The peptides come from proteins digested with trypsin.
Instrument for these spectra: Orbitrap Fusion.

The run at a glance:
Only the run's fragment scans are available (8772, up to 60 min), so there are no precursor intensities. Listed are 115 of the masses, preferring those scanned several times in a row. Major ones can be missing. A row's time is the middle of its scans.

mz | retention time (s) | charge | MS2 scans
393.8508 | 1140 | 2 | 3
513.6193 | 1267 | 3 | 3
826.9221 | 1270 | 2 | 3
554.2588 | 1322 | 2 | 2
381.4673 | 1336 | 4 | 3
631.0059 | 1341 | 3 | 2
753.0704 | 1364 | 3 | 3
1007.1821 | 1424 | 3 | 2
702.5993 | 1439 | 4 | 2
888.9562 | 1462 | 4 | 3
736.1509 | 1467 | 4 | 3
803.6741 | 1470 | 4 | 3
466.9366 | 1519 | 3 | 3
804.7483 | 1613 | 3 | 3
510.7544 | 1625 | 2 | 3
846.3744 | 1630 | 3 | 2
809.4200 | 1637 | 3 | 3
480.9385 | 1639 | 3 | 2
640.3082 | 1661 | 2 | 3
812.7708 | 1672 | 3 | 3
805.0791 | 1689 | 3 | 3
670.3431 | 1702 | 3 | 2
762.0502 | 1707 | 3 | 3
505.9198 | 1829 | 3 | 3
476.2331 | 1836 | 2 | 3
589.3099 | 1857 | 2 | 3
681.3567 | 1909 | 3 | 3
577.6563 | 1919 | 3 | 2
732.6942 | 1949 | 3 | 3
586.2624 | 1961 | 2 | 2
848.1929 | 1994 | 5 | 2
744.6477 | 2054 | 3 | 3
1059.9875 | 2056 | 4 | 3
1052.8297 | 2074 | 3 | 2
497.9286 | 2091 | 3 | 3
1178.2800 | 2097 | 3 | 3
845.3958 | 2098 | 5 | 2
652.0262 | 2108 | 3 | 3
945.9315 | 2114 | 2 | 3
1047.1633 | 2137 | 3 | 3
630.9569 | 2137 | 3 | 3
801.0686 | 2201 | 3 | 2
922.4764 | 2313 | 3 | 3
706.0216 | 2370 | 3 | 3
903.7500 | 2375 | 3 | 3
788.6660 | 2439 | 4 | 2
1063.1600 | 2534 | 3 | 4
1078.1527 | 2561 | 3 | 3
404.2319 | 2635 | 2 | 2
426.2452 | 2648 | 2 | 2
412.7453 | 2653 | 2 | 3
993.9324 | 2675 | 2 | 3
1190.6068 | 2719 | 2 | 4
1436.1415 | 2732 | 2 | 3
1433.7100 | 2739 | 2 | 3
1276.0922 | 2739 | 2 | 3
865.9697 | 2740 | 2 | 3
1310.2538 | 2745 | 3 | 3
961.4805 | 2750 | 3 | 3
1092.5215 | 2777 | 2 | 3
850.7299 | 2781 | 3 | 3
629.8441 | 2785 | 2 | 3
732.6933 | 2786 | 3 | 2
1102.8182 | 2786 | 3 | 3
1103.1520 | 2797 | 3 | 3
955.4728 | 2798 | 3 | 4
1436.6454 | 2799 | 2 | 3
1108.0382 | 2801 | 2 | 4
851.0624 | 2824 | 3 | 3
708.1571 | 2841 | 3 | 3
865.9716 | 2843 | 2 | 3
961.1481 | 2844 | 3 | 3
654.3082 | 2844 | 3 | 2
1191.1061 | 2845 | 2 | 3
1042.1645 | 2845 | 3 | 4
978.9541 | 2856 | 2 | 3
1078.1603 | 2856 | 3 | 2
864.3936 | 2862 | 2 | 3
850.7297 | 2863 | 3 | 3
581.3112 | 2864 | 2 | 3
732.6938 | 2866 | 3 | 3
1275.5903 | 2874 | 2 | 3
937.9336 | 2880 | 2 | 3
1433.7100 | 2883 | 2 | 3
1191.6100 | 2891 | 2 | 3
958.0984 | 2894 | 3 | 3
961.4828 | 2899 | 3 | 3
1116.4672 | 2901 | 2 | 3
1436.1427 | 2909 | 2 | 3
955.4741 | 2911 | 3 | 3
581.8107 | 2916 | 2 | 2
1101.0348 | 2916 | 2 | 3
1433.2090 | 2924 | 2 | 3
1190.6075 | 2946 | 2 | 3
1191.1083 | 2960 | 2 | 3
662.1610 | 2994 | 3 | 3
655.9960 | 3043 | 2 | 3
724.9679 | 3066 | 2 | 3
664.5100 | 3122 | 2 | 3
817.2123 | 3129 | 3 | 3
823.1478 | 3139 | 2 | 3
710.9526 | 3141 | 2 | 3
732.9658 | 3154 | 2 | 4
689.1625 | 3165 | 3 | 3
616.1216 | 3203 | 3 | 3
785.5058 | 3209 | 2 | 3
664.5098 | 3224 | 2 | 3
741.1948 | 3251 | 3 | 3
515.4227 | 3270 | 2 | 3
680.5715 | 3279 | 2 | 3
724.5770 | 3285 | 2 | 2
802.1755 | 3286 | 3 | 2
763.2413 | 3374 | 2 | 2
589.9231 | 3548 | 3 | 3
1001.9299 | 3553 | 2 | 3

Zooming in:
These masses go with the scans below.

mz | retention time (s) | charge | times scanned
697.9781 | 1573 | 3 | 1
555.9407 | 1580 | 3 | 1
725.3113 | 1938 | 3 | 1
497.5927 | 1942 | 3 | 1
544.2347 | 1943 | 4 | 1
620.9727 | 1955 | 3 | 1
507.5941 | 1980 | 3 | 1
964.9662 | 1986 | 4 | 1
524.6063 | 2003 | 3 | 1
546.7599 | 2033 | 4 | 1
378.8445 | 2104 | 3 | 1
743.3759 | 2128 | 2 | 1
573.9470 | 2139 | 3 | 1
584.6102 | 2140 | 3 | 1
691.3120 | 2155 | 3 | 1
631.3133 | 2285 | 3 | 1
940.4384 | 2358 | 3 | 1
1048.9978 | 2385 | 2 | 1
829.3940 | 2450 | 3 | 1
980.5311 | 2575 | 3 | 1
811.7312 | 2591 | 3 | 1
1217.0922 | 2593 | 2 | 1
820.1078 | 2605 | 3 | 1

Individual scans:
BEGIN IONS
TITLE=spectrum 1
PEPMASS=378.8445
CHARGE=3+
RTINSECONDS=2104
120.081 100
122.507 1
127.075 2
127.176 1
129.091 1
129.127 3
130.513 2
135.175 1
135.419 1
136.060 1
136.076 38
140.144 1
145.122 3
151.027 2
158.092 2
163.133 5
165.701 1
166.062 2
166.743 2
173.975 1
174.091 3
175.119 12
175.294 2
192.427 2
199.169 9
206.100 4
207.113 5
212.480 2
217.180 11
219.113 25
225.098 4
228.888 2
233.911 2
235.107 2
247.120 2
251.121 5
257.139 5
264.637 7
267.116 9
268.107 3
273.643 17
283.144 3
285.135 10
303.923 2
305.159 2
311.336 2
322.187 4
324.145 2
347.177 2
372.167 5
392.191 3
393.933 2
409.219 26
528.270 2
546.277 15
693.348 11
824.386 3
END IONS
Peak identities:
175.119: y1 +R
322.187: y2 +F
409.219: y3 +S
546.277: y4 +H
273.643: y4++
693.348: y5 +F
347.177: y5++
824.386: y6 +M
158.092: y1-NH3
305.159: y2-NH3
392.191: y3-NH3
528.270: y4-H2O
264.637: y4-H2O++
283.144: a2
207.113: int. SF-CO
225.098: int. HS
235.107: int. SF
257.139: int. FH-CO
285.135: int. FH
372.167: int. FHS
120.081: imm F
136.076: imm Y
Peptide matches:
1. FYMFHSFR - firm

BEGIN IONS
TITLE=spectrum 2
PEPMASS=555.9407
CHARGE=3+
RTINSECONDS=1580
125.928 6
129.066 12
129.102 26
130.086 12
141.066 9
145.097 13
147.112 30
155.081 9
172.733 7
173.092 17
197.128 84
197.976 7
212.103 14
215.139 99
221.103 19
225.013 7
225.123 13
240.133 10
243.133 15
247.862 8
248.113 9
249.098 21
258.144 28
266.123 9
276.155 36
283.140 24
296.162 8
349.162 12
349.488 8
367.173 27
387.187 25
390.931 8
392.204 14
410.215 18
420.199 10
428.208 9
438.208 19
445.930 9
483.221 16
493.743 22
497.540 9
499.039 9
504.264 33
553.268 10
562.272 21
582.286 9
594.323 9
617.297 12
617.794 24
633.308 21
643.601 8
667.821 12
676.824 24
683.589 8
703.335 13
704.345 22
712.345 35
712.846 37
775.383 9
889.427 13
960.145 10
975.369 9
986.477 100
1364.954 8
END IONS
Peak identities:
147.112: y1 +K
276.155: y2 +E
504.264: y4 +VE
633.308: y5 +E
704.345: y6 +A
775.383: y7 +A
889.427: y8 +N
986.477: y9 +P
493.743: y9++
562.272: y10++ +H
676.824: y12++ +TQ
712.345: y13++ +A
243.133: b2 +EL
129.102: y1-H2O
130.086: y1-NH3
258.144: y2-H2O
387.187: y3-H2O
553.268: y10-H2O++
617.297: y11-H2O++
667.821: y12-H2O++
703.335: y13-H2O++
225.123: b2-H2O
296.162: b3-H2O
215.139: a2
145.097: int. AT-CO
155.081: int. AT-H2O
173.092: int. AT
212.103: int. PN
266.123: int. QH
283.140: int. PNA
349.162: int. HPN
367.173: int. TQH
420.199: int. HPNA
438.208: int. ATQH
483.221: int. PNAAE
582.286: int. PNAAEV
712.846: y13++ M+1
Peptide matches:
1. ELATQHPNAAEVEEK - firm

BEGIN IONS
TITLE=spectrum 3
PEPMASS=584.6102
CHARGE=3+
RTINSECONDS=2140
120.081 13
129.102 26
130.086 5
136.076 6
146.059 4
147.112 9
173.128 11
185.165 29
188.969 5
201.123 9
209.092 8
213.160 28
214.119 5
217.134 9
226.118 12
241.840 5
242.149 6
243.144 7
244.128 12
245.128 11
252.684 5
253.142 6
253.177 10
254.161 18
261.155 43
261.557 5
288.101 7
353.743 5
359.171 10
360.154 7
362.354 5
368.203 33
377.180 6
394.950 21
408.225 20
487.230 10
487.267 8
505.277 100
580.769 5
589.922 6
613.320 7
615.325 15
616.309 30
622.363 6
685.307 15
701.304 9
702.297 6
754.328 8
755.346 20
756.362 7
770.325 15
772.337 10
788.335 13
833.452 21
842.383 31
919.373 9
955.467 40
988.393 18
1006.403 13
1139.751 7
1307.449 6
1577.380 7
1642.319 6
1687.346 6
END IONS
Peak identities:
147.112: y1 +K
261.155: y2 +N
408.225: y3 +F
505.277: y4 +P
253.142: y4++
833.452: y7 +SLQ
254.161: b2 +RP
368.203: b3 +N
685.307: b5 +W(+15.99)D
772.337: b6 +S
919.373: b7 +M(+15.99)
1006.403: b8 +S
129.102: y1-H2O
130.086: y1-NH3
243.144: y2-H2O
244.128: y2-NH3
487.267: y4-H2O
616.309: y5-NH3
754.328: b6-H2O
988.393: b8-H2O
173.128: int. SL-CO
201.123: int. SL
217.134: int. PF-CO
226.118: int. QP
242.149: int. LQ
245.128: int. PF
359.171: int. PFN
487.230: int. QPFN
120.081: imm F
Peptide matches:
1. RPNW(+15.99)DSM(+15.99)SLQPFNK - fair

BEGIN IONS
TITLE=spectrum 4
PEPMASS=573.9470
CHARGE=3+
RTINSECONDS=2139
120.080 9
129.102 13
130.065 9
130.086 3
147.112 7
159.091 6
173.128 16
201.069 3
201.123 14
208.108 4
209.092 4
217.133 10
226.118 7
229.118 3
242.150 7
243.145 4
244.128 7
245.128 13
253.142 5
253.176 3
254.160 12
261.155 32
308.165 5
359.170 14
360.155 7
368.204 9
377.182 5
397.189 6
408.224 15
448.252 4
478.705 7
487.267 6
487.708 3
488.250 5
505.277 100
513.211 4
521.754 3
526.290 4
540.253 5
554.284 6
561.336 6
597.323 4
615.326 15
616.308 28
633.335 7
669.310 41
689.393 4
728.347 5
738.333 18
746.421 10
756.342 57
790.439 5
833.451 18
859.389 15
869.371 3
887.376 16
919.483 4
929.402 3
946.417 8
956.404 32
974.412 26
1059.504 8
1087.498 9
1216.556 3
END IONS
Peak identities:
147.112: y1 +K
261.155: y2 +N
408.224: y3 +F
505.277: y4 +P
253.142: y4++
633.335: y5 +Q
746.421: y6 +L
833.451: y7 +S
254.160: b2 +RP
368.204: b3 +N
554.284: b4 +W
669.310: b5 +D
756.342: b6 +S
887.376: b7 +M
974.412: b8 +S
487.708: b8++
1087.498: b9 +L
129.102: y1-H2O
130.086: y1-NH3
243.145: y2-H2O
244.128: y2-NH3
487.267: y4-H2O
488.250: y4-NH3
616.308: y5-NH3
738.333: b6-H2O
869.371: b7-H2O
956.404: b8-H2O
478.705: b8-H2O++
526.290: a4
728.347: a6
859.389: a7
946.417: a8
1059.504: a9
173.128: int. SL-CO
201.123: int. SL
217.133: int. PF-CO
226.118: int. QP
242.150: int. LQ
245.128: int. PF
359.170: int. PFN
513.211: int. PNWD
120.080: imm F
159.091: imm W
Peptide matches:
1. RPNWDSMSLQPFNK - firm

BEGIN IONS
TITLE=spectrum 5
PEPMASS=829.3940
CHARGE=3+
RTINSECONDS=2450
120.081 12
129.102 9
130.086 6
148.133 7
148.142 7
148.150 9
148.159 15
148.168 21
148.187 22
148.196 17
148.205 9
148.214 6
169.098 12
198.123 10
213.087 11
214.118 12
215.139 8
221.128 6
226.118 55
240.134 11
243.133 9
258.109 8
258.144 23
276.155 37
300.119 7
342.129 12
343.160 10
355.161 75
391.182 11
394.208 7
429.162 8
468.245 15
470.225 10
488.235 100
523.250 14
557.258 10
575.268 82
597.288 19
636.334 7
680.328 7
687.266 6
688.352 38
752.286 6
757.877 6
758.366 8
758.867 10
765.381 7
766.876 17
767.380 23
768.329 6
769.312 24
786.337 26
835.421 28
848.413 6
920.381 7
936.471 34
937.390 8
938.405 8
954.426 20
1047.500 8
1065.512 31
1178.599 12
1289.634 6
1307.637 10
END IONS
Peak identities:
276.155: y2 +EK
391.182: y3 +D
488.235: y4 +P
575.268: y5 +S
688.352: y6 +L
835.421: y7 +F
936.471: y8 +T
1065.512: y9 +E
1178.599: y10 +L
1307.637: y11 +E
766.876: y13++ +PQ
214.118: b2 +VN
343.160: b3 +E
786.337: b8
954.426: b10 +PA
129.102: y1-H2O
130.086: y1-NH3
258.144: y2-H2O
470.225: y4-H2O
557.258: y5-H2O
1047.500: y9-H2O
1289.634: y11-H2O
757.877: y13-H2O++
758.366: y13-NH3++
768.329: b8-H2O
769.312: b8-NH3
169.098: int. AP
198.123: int. PQ-CO
213.087: int. PD
215.139: int. EL-CO
226.118: int. PQ
240.134: int. APA
243.133: int. EL
258.109: int. QE
300.119: int. SPD
342.129: int. PDE
355.161: int. PQE
394.208: int. PAPQ
429.162: int. SPDE
468.245: int. PQEL
523.250: int. PAPQE
597.288: int. PQELE
636.334: int. PAPQEL
120.081: imm F
758.867: y13-NH3++ M+1
767.380: y13++ M+1
Peptide matches:
1. VNESNGNAPAPQELETFLSPDEK - firm

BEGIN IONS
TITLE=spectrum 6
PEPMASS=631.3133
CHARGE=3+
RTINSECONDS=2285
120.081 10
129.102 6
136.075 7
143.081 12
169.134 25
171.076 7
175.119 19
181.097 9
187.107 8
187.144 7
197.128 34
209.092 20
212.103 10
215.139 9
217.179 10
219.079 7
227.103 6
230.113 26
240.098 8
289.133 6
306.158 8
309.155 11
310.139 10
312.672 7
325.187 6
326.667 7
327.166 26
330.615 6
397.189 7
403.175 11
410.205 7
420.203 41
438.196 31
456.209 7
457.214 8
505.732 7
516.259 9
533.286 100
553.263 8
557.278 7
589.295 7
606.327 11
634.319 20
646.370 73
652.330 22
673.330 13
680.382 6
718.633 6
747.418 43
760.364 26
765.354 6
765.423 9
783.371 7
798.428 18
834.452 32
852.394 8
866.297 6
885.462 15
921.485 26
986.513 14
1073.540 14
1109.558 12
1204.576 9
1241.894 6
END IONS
Peak identities:
175.119: y1 +R
306.158: y2 +M
420.203: y3 +N
533.286: y4 +L
646.370: y5 +I
747.418: y6 +T
834.452: y7 +S
921.485: y8 +S
1109.558: y10 +ST
227.103: b2 +EP
456.209: b4 +TQ
553.263: b5 +P
652.330: b6 +V
783.371: b7 +M
289.133: y2-NH3
403.175: y3-NH3
516.259: y4-NH3
209.092: b2-H2O
310.139: b3-H2O
438.196: b4-H2O
634.319: b6-H2O
765.354: b7-H2O
852.394: b8-H2O
169.134: int. PV-CO
187.144: int. TI-CO
197.128: int. PV
212.103: int. TQ-H2O
215.139: int. TI
219.079: int. MS
230.113: int. TQ
309.155: int. PTQ-H2O
325.187: int. QPV
327.166: int. PTQ
Peptide matches:
1. EPTQPVMSTSSTILNMR - firm

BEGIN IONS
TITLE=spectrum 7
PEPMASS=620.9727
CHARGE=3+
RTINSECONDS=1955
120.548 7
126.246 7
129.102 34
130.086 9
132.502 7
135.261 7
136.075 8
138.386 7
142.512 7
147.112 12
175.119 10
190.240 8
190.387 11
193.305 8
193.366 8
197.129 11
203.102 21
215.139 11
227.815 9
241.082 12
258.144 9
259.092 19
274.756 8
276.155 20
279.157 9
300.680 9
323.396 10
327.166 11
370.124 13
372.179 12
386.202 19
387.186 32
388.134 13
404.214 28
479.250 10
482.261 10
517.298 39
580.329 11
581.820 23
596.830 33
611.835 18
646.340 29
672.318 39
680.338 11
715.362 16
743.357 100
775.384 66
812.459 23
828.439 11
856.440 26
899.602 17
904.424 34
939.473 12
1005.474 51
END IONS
Peak identities:
147.112: y1 +K
276.155: y2 +E
404.214: y3 +Q
517.298: y4 +I
646.340: y5 +E
775.384: y6 +E
904.424: y7 +E
1005.474: y8 +T
672.318: b6
743.357: b7 +A
372.179: b7++
856.440: b8 +L
479.250: b9++ +T
129.102: y1-H2O
130.086: y1-NH3
258.144: y2-H2O
386.202: y3-H2O
387.186: y3-NH3
939.473: b9-H2O
715.362: a7
197.129: int. LT-H2O
215.139: int. LT
241.082: int. EE-H2O
259.092: int. EE
370.124: int. EEE-H2O
388.134: int. EEE
Peptide matches:
1. KIDDAEALTEEEIQEK - firm

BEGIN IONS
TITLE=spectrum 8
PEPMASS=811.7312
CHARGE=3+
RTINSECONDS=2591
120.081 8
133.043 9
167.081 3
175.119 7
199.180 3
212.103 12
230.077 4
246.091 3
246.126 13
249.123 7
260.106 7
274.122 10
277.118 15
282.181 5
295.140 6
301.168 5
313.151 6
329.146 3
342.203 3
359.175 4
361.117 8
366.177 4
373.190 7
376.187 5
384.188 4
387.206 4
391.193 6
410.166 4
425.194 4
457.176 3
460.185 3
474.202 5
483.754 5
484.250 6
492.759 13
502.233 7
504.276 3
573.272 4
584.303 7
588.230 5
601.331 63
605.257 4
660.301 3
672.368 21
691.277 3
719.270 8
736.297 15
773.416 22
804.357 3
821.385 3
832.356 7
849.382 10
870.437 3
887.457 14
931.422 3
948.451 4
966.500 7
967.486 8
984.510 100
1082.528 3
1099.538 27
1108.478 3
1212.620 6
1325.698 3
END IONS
Peak identities:
175.119: y1 +R
391.193: y3 +SE
504.276: y4 +L
601.331: y5 +P
301.168: y5++
672.368: y6 +A
773.416: y7 +T
887.457: y8 +N
984.510: y9 +P
492.759: y9++
1099.538: y10 +D
1212.620: y11 +I
1325.698: y12 +L
277.118: b2 +FE
376.187: b3 +V
605.257: b5 +DN
736.297: b6 +M
849.382: b7 +I
948.451: b8 +V
1108.478: b9 +C(+57.02)
584.303: y5-NH3
870.437: y8-NH3
966.500: y9-H2O
967.486: y9-NH3
483.754: y9-H2O++
484.250: y9-NH3++
588.230: b5-NH3
719.270: b6-NH3
832.356: b7-NH3
931.422: b8-NH3
249.123: a2
821.385: a7
212.103: int. PN
230.077: int. DN
246.091: int. NM
246.126: int. C(+57.02)L-CO
260.106: int. VC(+57.02)
274.122: int. C(+57.02)L
282.181: int. APL
295.140: int. PNT-H2O
313.151: int. PNT
329.146: int. VDN
342.203: int. LID
359.175: int. NMI
361.117: int. DNM
373.190: int. IVC(+57.02)
384.188: int. PNTA
387.206: int. C(+57.02)LI
460.185: int. VDNM
474.202: int. DNMI
502.233: int. C(+57.02)LID
120.081: imm F
133.043: imm C(cam)
Peptide matches:
1. FEVDNMIVC(+57.02)LIDPNTAPLSER - firm

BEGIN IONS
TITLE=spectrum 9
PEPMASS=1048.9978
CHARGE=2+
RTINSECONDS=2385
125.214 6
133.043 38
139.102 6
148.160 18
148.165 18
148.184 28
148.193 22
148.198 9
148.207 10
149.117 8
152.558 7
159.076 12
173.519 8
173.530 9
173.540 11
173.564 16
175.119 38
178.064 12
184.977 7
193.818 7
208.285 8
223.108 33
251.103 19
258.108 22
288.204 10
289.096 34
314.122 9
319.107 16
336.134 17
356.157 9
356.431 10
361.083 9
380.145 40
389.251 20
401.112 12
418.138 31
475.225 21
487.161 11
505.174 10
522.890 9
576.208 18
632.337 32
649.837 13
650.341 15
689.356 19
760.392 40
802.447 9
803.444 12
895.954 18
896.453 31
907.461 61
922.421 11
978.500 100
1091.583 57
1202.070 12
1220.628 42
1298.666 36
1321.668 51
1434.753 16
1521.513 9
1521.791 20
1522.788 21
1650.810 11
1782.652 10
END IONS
Peak identities:
175.119: y1 +R
288.204: y2 +L
389.251: y3 +T
632.337: y5 +NE
760.392: y6 +Q
907.461: y7 +F
978.500: y8 +A
1091.583: y9 +L
1220.628: y10 +E
1321.668: y11 +T
1434.753: y12 +L
1521.791: y13 +S
159.076: b2 +SA
319.107: b3 +C(+57.02)
576.208: b5 +QE
258.108: int. QE
289.096: int. C(+57.02)Q
418.138: int. C(+57.02)QE
505.174: int. C(+57.02)QES
133.043: imm C(cam)
1522.788: y13 M+1
Peptide matches:
1. SAC(+57.02)QESLTELAFQNETLR - firm

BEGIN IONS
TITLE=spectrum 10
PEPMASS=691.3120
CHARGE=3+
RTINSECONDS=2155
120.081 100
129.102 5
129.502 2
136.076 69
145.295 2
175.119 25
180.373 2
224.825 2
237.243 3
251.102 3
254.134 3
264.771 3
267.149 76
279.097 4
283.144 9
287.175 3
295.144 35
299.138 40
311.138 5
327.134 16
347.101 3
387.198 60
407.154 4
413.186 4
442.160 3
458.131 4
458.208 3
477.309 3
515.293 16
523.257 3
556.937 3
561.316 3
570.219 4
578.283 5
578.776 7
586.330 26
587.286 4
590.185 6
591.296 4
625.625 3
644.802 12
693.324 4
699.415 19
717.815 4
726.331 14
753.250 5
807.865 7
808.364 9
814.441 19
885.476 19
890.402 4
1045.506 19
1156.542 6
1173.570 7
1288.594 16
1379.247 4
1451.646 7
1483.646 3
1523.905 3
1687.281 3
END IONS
Peak identities:
175.119: y1 +R
387.198: y3 +PD
515.293: y4 +K
586.330: y5 +A
699.415: y6 +I
814.441: y7 +D
885.476: y8 +A
1045.506: y9 +C(+57.02)
523.257: y9++
1173.570: y10 +Q
587.286: y10++
1288.594: y11 +D
644.802: y11++
1451.646: y12 +Y
726.331: y12++
807.865: y13++ +Y
295.144: b2 +FF
458.208: b3 +Y
1156.542: y10-NH3
578.283: y10-H2O++
578.776: y10-NH3++
717.815: y12-NH3++
267.149: a2
251.102: int. YD-CO
279.097: int. YD
283.144: int. FY-CO
299.138: int. YY-CO
311.138: int. FY
327.134: int. YY
347.101: int. C(+57.02)AD
407.154: int. YDQ
442.160: int. YYD
570.219: int. YYDQ
120.081: imm F
136.076: imm Y
808.364: y13++ M+1
Peptide matches:
1. FFYYYDQC(+57.02)ADIAKPDR - firm

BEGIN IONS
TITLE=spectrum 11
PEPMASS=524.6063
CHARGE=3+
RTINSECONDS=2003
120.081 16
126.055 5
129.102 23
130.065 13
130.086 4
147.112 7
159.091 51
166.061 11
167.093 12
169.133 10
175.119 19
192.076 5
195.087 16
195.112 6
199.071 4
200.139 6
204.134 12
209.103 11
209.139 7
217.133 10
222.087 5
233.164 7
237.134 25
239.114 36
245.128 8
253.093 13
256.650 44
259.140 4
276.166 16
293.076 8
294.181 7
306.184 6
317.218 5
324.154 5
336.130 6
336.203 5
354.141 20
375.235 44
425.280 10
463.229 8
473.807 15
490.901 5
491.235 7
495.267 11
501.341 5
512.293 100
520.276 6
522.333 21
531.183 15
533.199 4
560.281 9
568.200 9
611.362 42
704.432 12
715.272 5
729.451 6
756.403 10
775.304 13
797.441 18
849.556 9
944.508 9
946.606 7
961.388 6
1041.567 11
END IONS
Peak identities:
147.112: y1 +K
204.134: y2 +G
317.218: y3 +L
501.341: y5 +IA
729.451: y7 +EV
209.103: b2 +AH
568.200: b5 +DDE
715.272: b6 +F
129.102: y1-H2O
130.086: y1-NH3
120.081: imm F
Peptide matches:
1. AHDDEFKEVIALGK - good
Probably mixed in: VHPEPPVVPVPPPPKPAIVK, 4+, precursor 524.32. Ions: b2 237.134, b4 463.229, b5 560.281, b7 756.403, y8 849.556, y9 946.606

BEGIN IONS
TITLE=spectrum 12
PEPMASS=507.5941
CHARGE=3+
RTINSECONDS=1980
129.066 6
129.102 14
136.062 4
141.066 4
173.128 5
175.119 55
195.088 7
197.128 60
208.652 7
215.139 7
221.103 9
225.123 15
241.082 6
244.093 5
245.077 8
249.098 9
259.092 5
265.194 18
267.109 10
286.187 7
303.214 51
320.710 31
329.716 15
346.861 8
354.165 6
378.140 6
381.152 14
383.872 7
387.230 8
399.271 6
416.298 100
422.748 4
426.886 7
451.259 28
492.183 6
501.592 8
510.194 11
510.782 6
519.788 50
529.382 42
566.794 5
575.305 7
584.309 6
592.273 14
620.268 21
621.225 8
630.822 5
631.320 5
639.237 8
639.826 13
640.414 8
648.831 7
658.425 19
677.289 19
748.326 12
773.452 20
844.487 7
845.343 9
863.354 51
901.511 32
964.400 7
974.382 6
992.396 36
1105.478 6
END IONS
Peak identities:
175.119: y1 +R
303.214: y2 +K
416.298: y3 +L
208.652: y3++
529.382: y4 +L
265.194: y4++
658.425: y5 +E
329.716: y5++
773.452: y6 +D
387.230: y6++
844.487: y7 +A
422.748: y7++
901.511: y8 +G
451.259: y8++
519.788: y9++ +H
584.309: y10++ +E
648.831: y11++ +E
225.123: b2 +(-17.03)-QL
354.165: b3 +E
620.268: b5 +EH
677.289: b6 +G
748.326: b7 +A
863.354: b8 +D
992.396: b9 +E
1105.478: b10 +L
286.187: y2-NH3
399.271: y3-NH3
640.414: y5-H2O
320.710: y5-H2O++
510.782: y9-H2O++
575.305: y10-H2O++
639.826: y11-H2O++
845.343: b8-H2O
974.382: b9-H2O
197.128: a2
592.273: a5
964.400: a9
501.592: precursor-H2O+++
129.066: int. GA
195.088: int. HG
241.082: int. EE-H2O
244.093: int. GAD
245.077: int. DE
249.098: int. EH-H2O
259.092: int. EE
267.109: int. EH
381.152: int. HGAD
Peptide matches:
1. (-17.03)-QLEEHGADELLKR - firm

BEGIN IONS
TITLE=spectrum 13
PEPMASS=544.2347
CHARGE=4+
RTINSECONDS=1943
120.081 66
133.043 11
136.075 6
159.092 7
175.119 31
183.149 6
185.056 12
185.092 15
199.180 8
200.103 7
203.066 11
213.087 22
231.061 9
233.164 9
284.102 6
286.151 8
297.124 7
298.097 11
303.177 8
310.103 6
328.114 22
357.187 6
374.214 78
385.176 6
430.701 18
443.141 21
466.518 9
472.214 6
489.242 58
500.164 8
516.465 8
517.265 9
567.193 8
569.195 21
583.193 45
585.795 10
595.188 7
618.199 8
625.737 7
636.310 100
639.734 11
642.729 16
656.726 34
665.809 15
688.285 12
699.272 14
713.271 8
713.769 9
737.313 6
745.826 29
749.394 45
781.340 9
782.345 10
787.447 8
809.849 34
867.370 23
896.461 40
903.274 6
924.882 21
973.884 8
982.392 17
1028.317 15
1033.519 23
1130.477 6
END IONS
Peak identities:
175.119: y1 +R
303.177: y2 +Q
374.214: y3 +A
489.242: y4 +D
636.310: y5 +F
749.394: y6 +I
896.461: y7 +F
1033.519: y8 +H
517.265: y8++
585.795: y9++ +H
665.809: y10++ +C(+57.02)
745.826: y11++ +C(+57.02)
781.340: y12++ +A
809.849: y13++ +G
867.370: y14++ +D
924.882: y15++ +D
982.392: y16++ +D
639.734: b11++
713.271: b12++ +F
286.151: y2-NH3
357.187: y3-NH3
472.214: y4-NH3
737.313: y11-NH3++
973.884: y16-NH3++
183.149: a2
185.092: int. PD-CO
200.103: int. AQ
203.066: int. DD-CO
213.087: int. PD
231.061: int. DD
298.097: int. C(+57.02)H
328.114: int. PDD
443.141: int. PDDD
500.164: int. PDDDG
595.188: int. C(+57.02)C(+57.02)HH
120.081: imm F
133.043: imm C(cam)
713.769: b12++ M+1
Peptide matches:
1. LPDDDGAC(+57.02)C(+57.02)HHFIFDAQR - firm

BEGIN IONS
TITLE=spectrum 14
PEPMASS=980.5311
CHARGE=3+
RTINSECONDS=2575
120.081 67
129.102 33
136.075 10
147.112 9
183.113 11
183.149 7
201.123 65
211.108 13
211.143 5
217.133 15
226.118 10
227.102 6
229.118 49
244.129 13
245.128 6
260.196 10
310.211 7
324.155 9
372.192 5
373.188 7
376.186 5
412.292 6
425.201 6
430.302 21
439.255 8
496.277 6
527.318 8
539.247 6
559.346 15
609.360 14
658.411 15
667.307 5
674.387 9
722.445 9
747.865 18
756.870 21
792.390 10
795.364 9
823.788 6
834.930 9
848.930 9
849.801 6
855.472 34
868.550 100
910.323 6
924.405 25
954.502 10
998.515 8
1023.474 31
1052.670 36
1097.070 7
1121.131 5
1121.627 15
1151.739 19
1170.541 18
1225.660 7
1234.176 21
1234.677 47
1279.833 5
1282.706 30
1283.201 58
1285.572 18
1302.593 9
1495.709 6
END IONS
Peak identities:
147.112: y1 +K
260.196: y2 +I
430.302: y4 +GL
559.346: y5 +E
658.411: y6 +V
868.550: y8 +PI
1052.670: y10 +AL
1151.739: y11 +V
1279.833: y12 +K
1121.131: y20++
1234.176: y22++ +PE
1282.706: y23++ +P
855.472: y23+++
229.118: b2 +EV
376.186: b3 +F
1170.541: b10
129.102: y1-H2O
412.292: y4-H2O
1225.660: y22-NH3++
211.108: b2-H2O
201.123: a2
183.149: int. LP-CO
211.143: int. LP
217.133: int. FP-CO
227.102: int. PE
244.129: int. DK
245.128: int. FP
310.211: int. PIV
324.155: int. PPE
425.201: int. PPET
439.255: int. PIVE
496.277: int. PIVEG
539.247: int. PPETN
609.360: int. PIVEGL
667.307: int. PPETNQ
120.081: imm F
1234.677: y22++ M+1
1283.201: y23++ M+1
Peptide matches:
1. EVFPPETNQQEVFDKVALPIVEGLIK - firm

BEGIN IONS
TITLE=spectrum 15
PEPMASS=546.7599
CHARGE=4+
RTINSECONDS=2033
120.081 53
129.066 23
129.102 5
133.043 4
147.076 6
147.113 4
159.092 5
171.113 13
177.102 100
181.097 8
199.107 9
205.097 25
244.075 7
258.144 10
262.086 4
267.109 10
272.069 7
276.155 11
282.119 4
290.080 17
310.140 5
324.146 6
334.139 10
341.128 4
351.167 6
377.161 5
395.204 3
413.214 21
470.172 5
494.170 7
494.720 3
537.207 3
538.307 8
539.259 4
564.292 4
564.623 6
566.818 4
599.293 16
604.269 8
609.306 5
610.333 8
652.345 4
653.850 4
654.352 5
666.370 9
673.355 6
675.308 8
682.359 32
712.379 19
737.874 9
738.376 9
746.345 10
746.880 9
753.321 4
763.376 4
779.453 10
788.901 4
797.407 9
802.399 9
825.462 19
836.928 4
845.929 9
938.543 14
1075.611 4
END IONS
Peak identities:
147.113: y1 +K
276.155: y2 +E
413.214: y3 +H
599.293: y4 +W
712.379: y5 +L
825.462: y6 +L
938.543: y7 +L
1075.611: y8 +H
538.307: y8++
566.818: y9++ +G
610.333: y10++ +S
653.850: y11++ +S
682.359: y12++ +G
746.880: y13++ +E
797.407: y14++ +T
845.929: y15++ +P
564.292: y15+++
205.097: b2 +GF
334.139: b3 +E
494.170: b4 +C(+57.02)
129.102: y1-H2O
258.144: y2-H2O
395.204: y3-H2O
673.355: y12-H2O++
737.874: y13-H2O++
836.928: y15-H2O++
177.102: a2
171.113: int. PT-CO
181.097: int. PT-H2O
199.107: int. PT
262.086: int. EC(+57.02)-CO
267.109: int. HE
272.069: int. EC(+57.02)-H2O
282.119: int. SGH
290.080: int. EC(+57.02)
324.146: int. WH
120.081: imm F
133.043: imm C(cam)
159.092: imm W
564.623: y15+++ M+1
654.352: y11++ M+1
738.376: y13-H2O++ M+1
Peptide matches:
1. GFEC(+57.02)PTEGSSGHLLLWHEK - firm

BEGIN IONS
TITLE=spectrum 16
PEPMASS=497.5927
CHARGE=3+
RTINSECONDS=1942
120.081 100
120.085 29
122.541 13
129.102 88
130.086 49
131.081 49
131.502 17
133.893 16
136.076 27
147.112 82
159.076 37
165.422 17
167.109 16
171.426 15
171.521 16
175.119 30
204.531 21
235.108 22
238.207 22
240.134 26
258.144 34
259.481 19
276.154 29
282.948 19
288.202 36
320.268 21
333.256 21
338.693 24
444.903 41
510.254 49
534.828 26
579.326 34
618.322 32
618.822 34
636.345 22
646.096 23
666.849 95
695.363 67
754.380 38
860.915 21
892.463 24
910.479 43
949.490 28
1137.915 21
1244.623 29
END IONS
Peak identities:
147.112: y1 +K
276.154: y2 +E
510.254: y4 +SF
754.380: y6 +PF
618.322: y10++
666.849: y11++ +P
444.903: y11+++
695.363: y12++ +G
159.076: b2 +TG
129.102: y1-H2O
130.086: y1-NH3
258.144: y2-H2O
131.081: a2
235.108: int. FS
579.326: int. PVRPE
120.081: imm F
618.822: y10++ M+1
Peptide matches:
1. TGPVRPEPFSFEK - firm

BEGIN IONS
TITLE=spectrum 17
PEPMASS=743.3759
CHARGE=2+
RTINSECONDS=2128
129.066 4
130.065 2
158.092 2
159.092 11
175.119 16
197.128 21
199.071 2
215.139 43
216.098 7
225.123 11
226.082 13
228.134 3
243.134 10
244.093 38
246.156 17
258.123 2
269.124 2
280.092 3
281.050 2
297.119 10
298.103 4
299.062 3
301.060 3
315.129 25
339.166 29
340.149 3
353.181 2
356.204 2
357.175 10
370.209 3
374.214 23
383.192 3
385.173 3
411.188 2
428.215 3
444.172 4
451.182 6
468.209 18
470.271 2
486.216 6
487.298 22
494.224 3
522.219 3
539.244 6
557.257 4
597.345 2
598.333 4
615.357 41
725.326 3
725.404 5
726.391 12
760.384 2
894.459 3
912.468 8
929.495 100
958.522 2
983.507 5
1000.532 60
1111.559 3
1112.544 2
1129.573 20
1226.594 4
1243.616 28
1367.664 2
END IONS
Peak identities:
175.119: y1 +R
246.156: y2 +A
374.214: y3 +Q
487.298: y4 +L
615.357: y5 +Q
929.495: y7 +WQ
1000.532: y8 +A
1129.573: y9 +E
1243.616: y10 +N
243.134: b2 +EI
357.175: b3 +N
486.216: b4 +E
557.257: b5 +A
1112.544: b9
158.092: y1-NH3
356.204: y3-H2O
470.271: y4-NH3
598.333: y5-NH3
726.391: y6-NH3
912.468: y7-NH3
983.507: y8-NH3
1111.559: y9-H2O
1226.594: y10-NH3
225.123: b2-H2O
339.166: b3-H2O
340.149: b3-NH3
468.209: b4-H2O
539.244: b5-H2O
725.326: b6-H2O
215.139: a2
216.098: int. NE-CO
226.082: int. NE-H2O
228.134: int. IN
244.093: int. NE
258.123: int. AW
297.119: int. NEA-H2O
315.129: int. NEA
370.209: int. QQL
428.215: int. INEA
159.092: imm W
Peptide matches:
1. EINEAWQQLQAR - firm

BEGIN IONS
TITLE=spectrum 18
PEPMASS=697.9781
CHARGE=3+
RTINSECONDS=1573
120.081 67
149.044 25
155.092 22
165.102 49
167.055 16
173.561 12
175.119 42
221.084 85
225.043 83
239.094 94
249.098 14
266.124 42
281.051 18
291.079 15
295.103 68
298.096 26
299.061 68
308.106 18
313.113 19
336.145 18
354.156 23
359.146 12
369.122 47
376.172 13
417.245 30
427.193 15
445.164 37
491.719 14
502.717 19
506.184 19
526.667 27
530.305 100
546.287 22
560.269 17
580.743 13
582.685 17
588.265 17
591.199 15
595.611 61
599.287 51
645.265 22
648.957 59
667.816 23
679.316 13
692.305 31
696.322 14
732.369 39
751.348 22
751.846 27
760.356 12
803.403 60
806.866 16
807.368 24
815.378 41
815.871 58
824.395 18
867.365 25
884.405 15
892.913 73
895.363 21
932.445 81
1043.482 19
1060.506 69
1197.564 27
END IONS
Peak identities:
175.119: y1 +R
417.245: y3 +IE
546.287: y4 +E
732.369: y5 +W
803.403: y6 +A
932.445: y7 +E
1060.506: y8 +Q
1197.564: y9 +H
599.287: y9++
667.816: y10++ +H
696.322: y11++ +G
760.356: y12++ +Q
892.913: y14++ +HQ
595.611: y14+++
648.957: y15+++ +C(+57.02)
308.106: b2 +FC(+57.02)
445.164: b3 +H
895.363: b7
580.743: b9++ +HQ
645.265: b10++ +E
1043.482: y8-NH3
751.348: y12-H2O++
751.846: y12-NH3++
815.378: y13-H2O++
815.871: y13-NH3++
884.405: y14-NH3++
867.365: a7
692.305: precursor-NH3+++
266.124: int. HQ
298.096: int. C(+57.02)H
120.081: imm F
Peptide matches:
1. FC(+57.02)HQQGHHQEAWEIER - firm

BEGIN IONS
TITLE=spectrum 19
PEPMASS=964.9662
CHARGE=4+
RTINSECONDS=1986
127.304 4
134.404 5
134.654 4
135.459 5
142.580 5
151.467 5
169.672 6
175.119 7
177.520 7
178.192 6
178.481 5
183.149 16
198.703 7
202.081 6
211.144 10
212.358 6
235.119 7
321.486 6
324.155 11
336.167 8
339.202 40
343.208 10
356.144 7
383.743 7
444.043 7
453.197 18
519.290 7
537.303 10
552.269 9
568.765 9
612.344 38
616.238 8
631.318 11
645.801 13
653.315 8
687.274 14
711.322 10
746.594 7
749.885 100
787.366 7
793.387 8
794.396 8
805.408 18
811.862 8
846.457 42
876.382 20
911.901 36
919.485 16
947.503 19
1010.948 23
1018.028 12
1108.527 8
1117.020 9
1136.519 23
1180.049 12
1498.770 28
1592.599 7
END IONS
Peak identities:
175.119: y1 +R
343.208: y3 +PA
612.344: y6 +PAT
846.457: y8 +PH
947.503: y9 +T
1498.770: y14
749.885: y14++
1018.028: y19++
202.081: b2 +SN
1136.519: b9
568.765: b9++
645.801: b11++ +PG
711.322: b12++ +M
811.862: b15++ +GSG
876.382: b16++ +E
911.901: b17++ +A
1010.948: b19++ +PT
1180.049: b22++ +PLQ
805.408: y15-NH3++
1108.527: a9
183.149: int. PL-CO
211.144: int. PL
235.119: int. PH
324.155: int. PPE
336.167: int. TPH
339.202: int. PLQ
356.144: int. PEE
453.197: int. PPEE
537.303: int. PTPLQ
552.269: int. PPEEV
653.315: int. PPEEVT
Peptide matches:
1. SNPQHR(+14.02)ESWPGMGSGEAPTPLQPPEEVTPHPATPAR - speculative
2. SNPQHRE(+14.02)SWPGMGSGEAPTPLQPPEEVTPHPATPAR - speculative
The fragments leave the site open.

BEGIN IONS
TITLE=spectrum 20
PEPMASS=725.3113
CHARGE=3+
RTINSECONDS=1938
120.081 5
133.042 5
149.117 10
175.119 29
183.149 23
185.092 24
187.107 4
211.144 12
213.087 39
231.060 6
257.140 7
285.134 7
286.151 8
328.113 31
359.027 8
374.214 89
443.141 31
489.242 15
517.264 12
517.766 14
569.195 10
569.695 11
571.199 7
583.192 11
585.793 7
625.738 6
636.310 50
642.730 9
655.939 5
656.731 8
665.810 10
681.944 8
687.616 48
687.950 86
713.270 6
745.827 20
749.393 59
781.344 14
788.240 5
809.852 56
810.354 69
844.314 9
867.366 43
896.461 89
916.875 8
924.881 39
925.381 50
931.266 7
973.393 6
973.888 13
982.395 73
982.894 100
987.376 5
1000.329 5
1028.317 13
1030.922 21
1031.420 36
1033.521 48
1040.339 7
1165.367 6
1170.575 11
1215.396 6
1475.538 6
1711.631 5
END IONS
The same neutral mass as scan 13, at another charge and at about the same time. The peaks in common include scan 13's y9++, y10++, y11++, y12++, y13++, y14++, y15++ and y16++.
Peak identities:
175.119: y1 +R
374.214: y3 +AQ
489.242: y4 +D
636.310: y5 +F
749.393: y6 +I
896.461: y7 +F
1033.521: y8 +H
517.264: y8++
1170.575: y9 +H
585.793: y9++
665.810: y10++ +C(+57.02)
745.827: y11++ +C(+57.02)
781.344: y12++ +A
809.852: y13++ +G
867.366: y14++ +D
924.881: y15++ +D
982.395: y16++ +D
1030.922: y17++ +P
687.616: y17+++
211.144: b2 +LP
844.314: b8
571.199: b10++ +C(+57.02)H
713.270: b12++ +HF
286.151: y2-NH3
973.393: y16-H2O++
973.888: y16-NH3++
183.149: a2
185.092: int. PD-CO
213.087: int. PD
231.060: int. DD
257.140: int. HF-CO
285.134: int. HF
328.113: int. PDD
443.141: int. PDDD
120.081: imm F
133.042: imm C(cam)
517.766: y8++ M+1
687.950: y17+++ M+1
810.354: y13++ M+1
925.381: y15++ M+1
982.894: y16++ M+1
1031.420: y17++ M+1
Peptide matches:
1. LPDDDGAC(+57.02)C(+57.02)HHFIFDAQR - firm

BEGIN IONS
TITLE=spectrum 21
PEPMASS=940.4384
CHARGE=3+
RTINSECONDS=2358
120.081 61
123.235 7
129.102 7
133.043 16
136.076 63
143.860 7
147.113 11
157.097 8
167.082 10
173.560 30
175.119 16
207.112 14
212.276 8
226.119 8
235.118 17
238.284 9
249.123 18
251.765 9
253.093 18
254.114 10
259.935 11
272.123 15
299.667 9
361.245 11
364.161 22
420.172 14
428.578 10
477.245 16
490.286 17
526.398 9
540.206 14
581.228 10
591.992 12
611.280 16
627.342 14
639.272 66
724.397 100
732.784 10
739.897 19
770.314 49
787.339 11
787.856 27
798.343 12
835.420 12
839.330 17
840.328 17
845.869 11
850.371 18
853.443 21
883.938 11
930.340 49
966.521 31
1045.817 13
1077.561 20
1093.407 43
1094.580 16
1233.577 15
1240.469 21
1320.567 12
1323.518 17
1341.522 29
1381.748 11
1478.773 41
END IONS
Peak identities:
147.113: y1 +K
361.245: y3 +LT
490.286: y4 +E
627.342: y5 +H
724.397: y6 +P
853.443: y7 +E
966.521: y8 +L
1094.580: y9 +Q
1381.748: y12 +SSI
1478.773: y13 +P
739.897: y13++
253.093: b2 +HD
540.206: b5 +ETG
639.272: b6 +V
770.314: b7 +M
930.340: b8 +C(+57.02)
1093.407: b9 +Y
1240.469: b10 +F
1341.522: b11 +T
129.102: y1-H2O
835.420: y7-H2O
1077.561: y9-NH3
1323.518: b11-H2O
611.280: a6
157.097: int. GV
235.118: int. PH
249.123: int. FT
254.114: int. PSS-H2O
272.123: int. PSS
364.161: int. EPH
477.245: int. LEPH
120.081: imm F
133.043: imm C(cam)
136.076: imm Y
Peptide matches:
1. HDETGVMC(+57.02)YFTPSSIQLEPHELTK - firm

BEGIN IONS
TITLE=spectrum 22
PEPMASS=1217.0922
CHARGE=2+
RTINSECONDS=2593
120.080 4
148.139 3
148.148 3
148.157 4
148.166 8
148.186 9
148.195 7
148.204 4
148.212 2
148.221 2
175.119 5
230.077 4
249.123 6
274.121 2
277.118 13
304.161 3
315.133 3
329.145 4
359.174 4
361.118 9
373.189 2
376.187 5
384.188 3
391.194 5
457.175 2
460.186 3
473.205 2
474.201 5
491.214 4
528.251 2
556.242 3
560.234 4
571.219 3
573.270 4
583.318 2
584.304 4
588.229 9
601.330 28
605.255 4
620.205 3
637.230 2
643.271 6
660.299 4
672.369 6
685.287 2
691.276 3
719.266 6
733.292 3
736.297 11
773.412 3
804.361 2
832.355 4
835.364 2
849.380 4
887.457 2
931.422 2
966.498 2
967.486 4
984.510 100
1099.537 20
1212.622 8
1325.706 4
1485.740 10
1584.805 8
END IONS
Same neutral mass as scan 8, in a different charge state and at about the same time. Shared peaks include scan 8's y5, y6, y7, y8, y9, y10, y11 and y12.
Peak identities:
175.119: y1 +R
304.161: y2 +E
391.194: y3 +S
601.330: y5 +PL
672.369: y6 +A
773.412: y7 +T
887.457: y8 +N
984.510: y9 +P
1099.537: y10 +D
1212.622: y11 +I
1325.706: y12 +L
1485.740: y13 +C(+57.02)
1584.805: y14 +V
277.118: b2 +FE
376.187: b3 +V
491.214: b4 +D
605.255: b5 +N
736.297: b6 +M
849.380: b7 +I
583.318: y5-H2O
584.304: y5-NH3
966.498: y9-H2O
967.486: y9-NH3
473.205: b4-H2O
588.229: b5-NH3
719.266: b6-NH3
832.355: b7-NH3
931.422: b8-NH3
249.123: a2
230.077: int. DN
274.121: int. C(+57.02)L
329.145: int. VDN
359.174: int. NMI
361.118: int. DNM
373.189: int. IVC(+57.02)
384.188: int. PNTA
460.186: int. VDNM
474.201: int. DNMI
120.080: imm F
Peptide matches:
1. FEVDNMIVC(+57.02)LIDPNTAPLSER - firm

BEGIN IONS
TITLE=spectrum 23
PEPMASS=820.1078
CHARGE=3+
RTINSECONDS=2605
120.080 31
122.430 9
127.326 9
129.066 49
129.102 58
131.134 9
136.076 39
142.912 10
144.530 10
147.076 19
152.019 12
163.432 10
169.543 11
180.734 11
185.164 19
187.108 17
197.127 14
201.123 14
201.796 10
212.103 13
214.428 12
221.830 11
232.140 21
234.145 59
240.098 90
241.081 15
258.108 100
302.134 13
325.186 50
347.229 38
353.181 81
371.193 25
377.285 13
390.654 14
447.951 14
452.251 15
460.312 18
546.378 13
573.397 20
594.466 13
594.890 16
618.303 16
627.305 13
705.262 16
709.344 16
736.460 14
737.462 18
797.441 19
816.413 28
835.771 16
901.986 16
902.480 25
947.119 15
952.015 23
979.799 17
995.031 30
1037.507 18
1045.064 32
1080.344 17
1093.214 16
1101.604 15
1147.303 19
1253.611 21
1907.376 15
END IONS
Peak identities:
234.145: y2 +SK
347.229: y3 +I
460.312: y4 +L
573.397: y5 +L
736.460: y6 +Y
901.986: y16++
995.031: y18++ +SV
258.108: b2 +EQ
371.193: b3 +I
129.102: y1-H2O
240.098: b2-H2O
241.081: b2-NH3
353.181: b3-H2O
452.251: b4-H2O
302.134: int. SVD
136.076: imm Y
902.480: y16++ M+1
Peptide matches:
1. EQIVSVDDIGHDLTTVYLLISK - good

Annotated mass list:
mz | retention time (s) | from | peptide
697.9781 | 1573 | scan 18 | FC(+57.02)HQQGHHQEAWEIER
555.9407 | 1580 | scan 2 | ELATQHPNAAEVEEK
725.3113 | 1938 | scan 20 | LPDDDGAC(+57.02)C(+57.02)HHFIFDAQR
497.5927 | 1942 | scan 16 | TGPVRPEPFSFEK
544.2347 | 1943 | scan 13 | LPDDDGAC(+57.02)C(+57.02)HHFIFDAQR
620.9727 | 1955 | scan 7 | KIDDAEALTEEEIQEK
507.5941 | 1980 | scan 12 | (-17.03)-QLEEHGADELLKR
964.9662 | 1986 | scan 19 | SNPQHR(+14.02)ESWPGMGSGEAPTPLQPPEEVTPHPATPAR (only a guess)
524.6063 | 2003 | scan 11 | AHDDEFKEVIALGK
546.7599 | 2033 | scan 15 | GFEC(+57.02)PTEGSSGHLLLWHEK
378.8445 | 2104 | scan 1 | FYMFHSFR
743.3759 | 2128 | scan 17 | EINEAWQQLQAR
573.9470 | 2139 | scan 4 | RPNWDSMSLQPFNK
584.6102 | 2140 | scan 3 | RPNW(+15.99)DSM(+15.99)SLQPFNK (uncertain)
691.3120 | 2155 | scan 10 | FFYYYDQC(+57.02)ADIAKPDR
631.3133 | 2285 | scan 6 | EPTQPVMSTSSTILNMR
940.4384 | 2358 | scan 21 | HDETGVMC(+57.02)YFTPSSIQLEPHELTK
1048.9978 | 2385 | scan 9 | SAC(+57.02)QESLTELAFQNETLR
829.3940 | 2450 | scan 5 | VNESNGNAPAPQELETFLSPDEK
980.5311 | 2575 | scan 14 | EVFPPETNQQEVFDKVALPIVEGLIK
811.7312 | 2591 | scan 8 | FEVDNMIVC(+57.02)LIDPNTAPLSER
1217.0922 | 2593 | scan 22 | FEVDNMIVC(+57.02)LIDPNTAPLSER
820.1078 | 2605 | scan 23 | EQIVSVDDIGHDLTTVYLLISK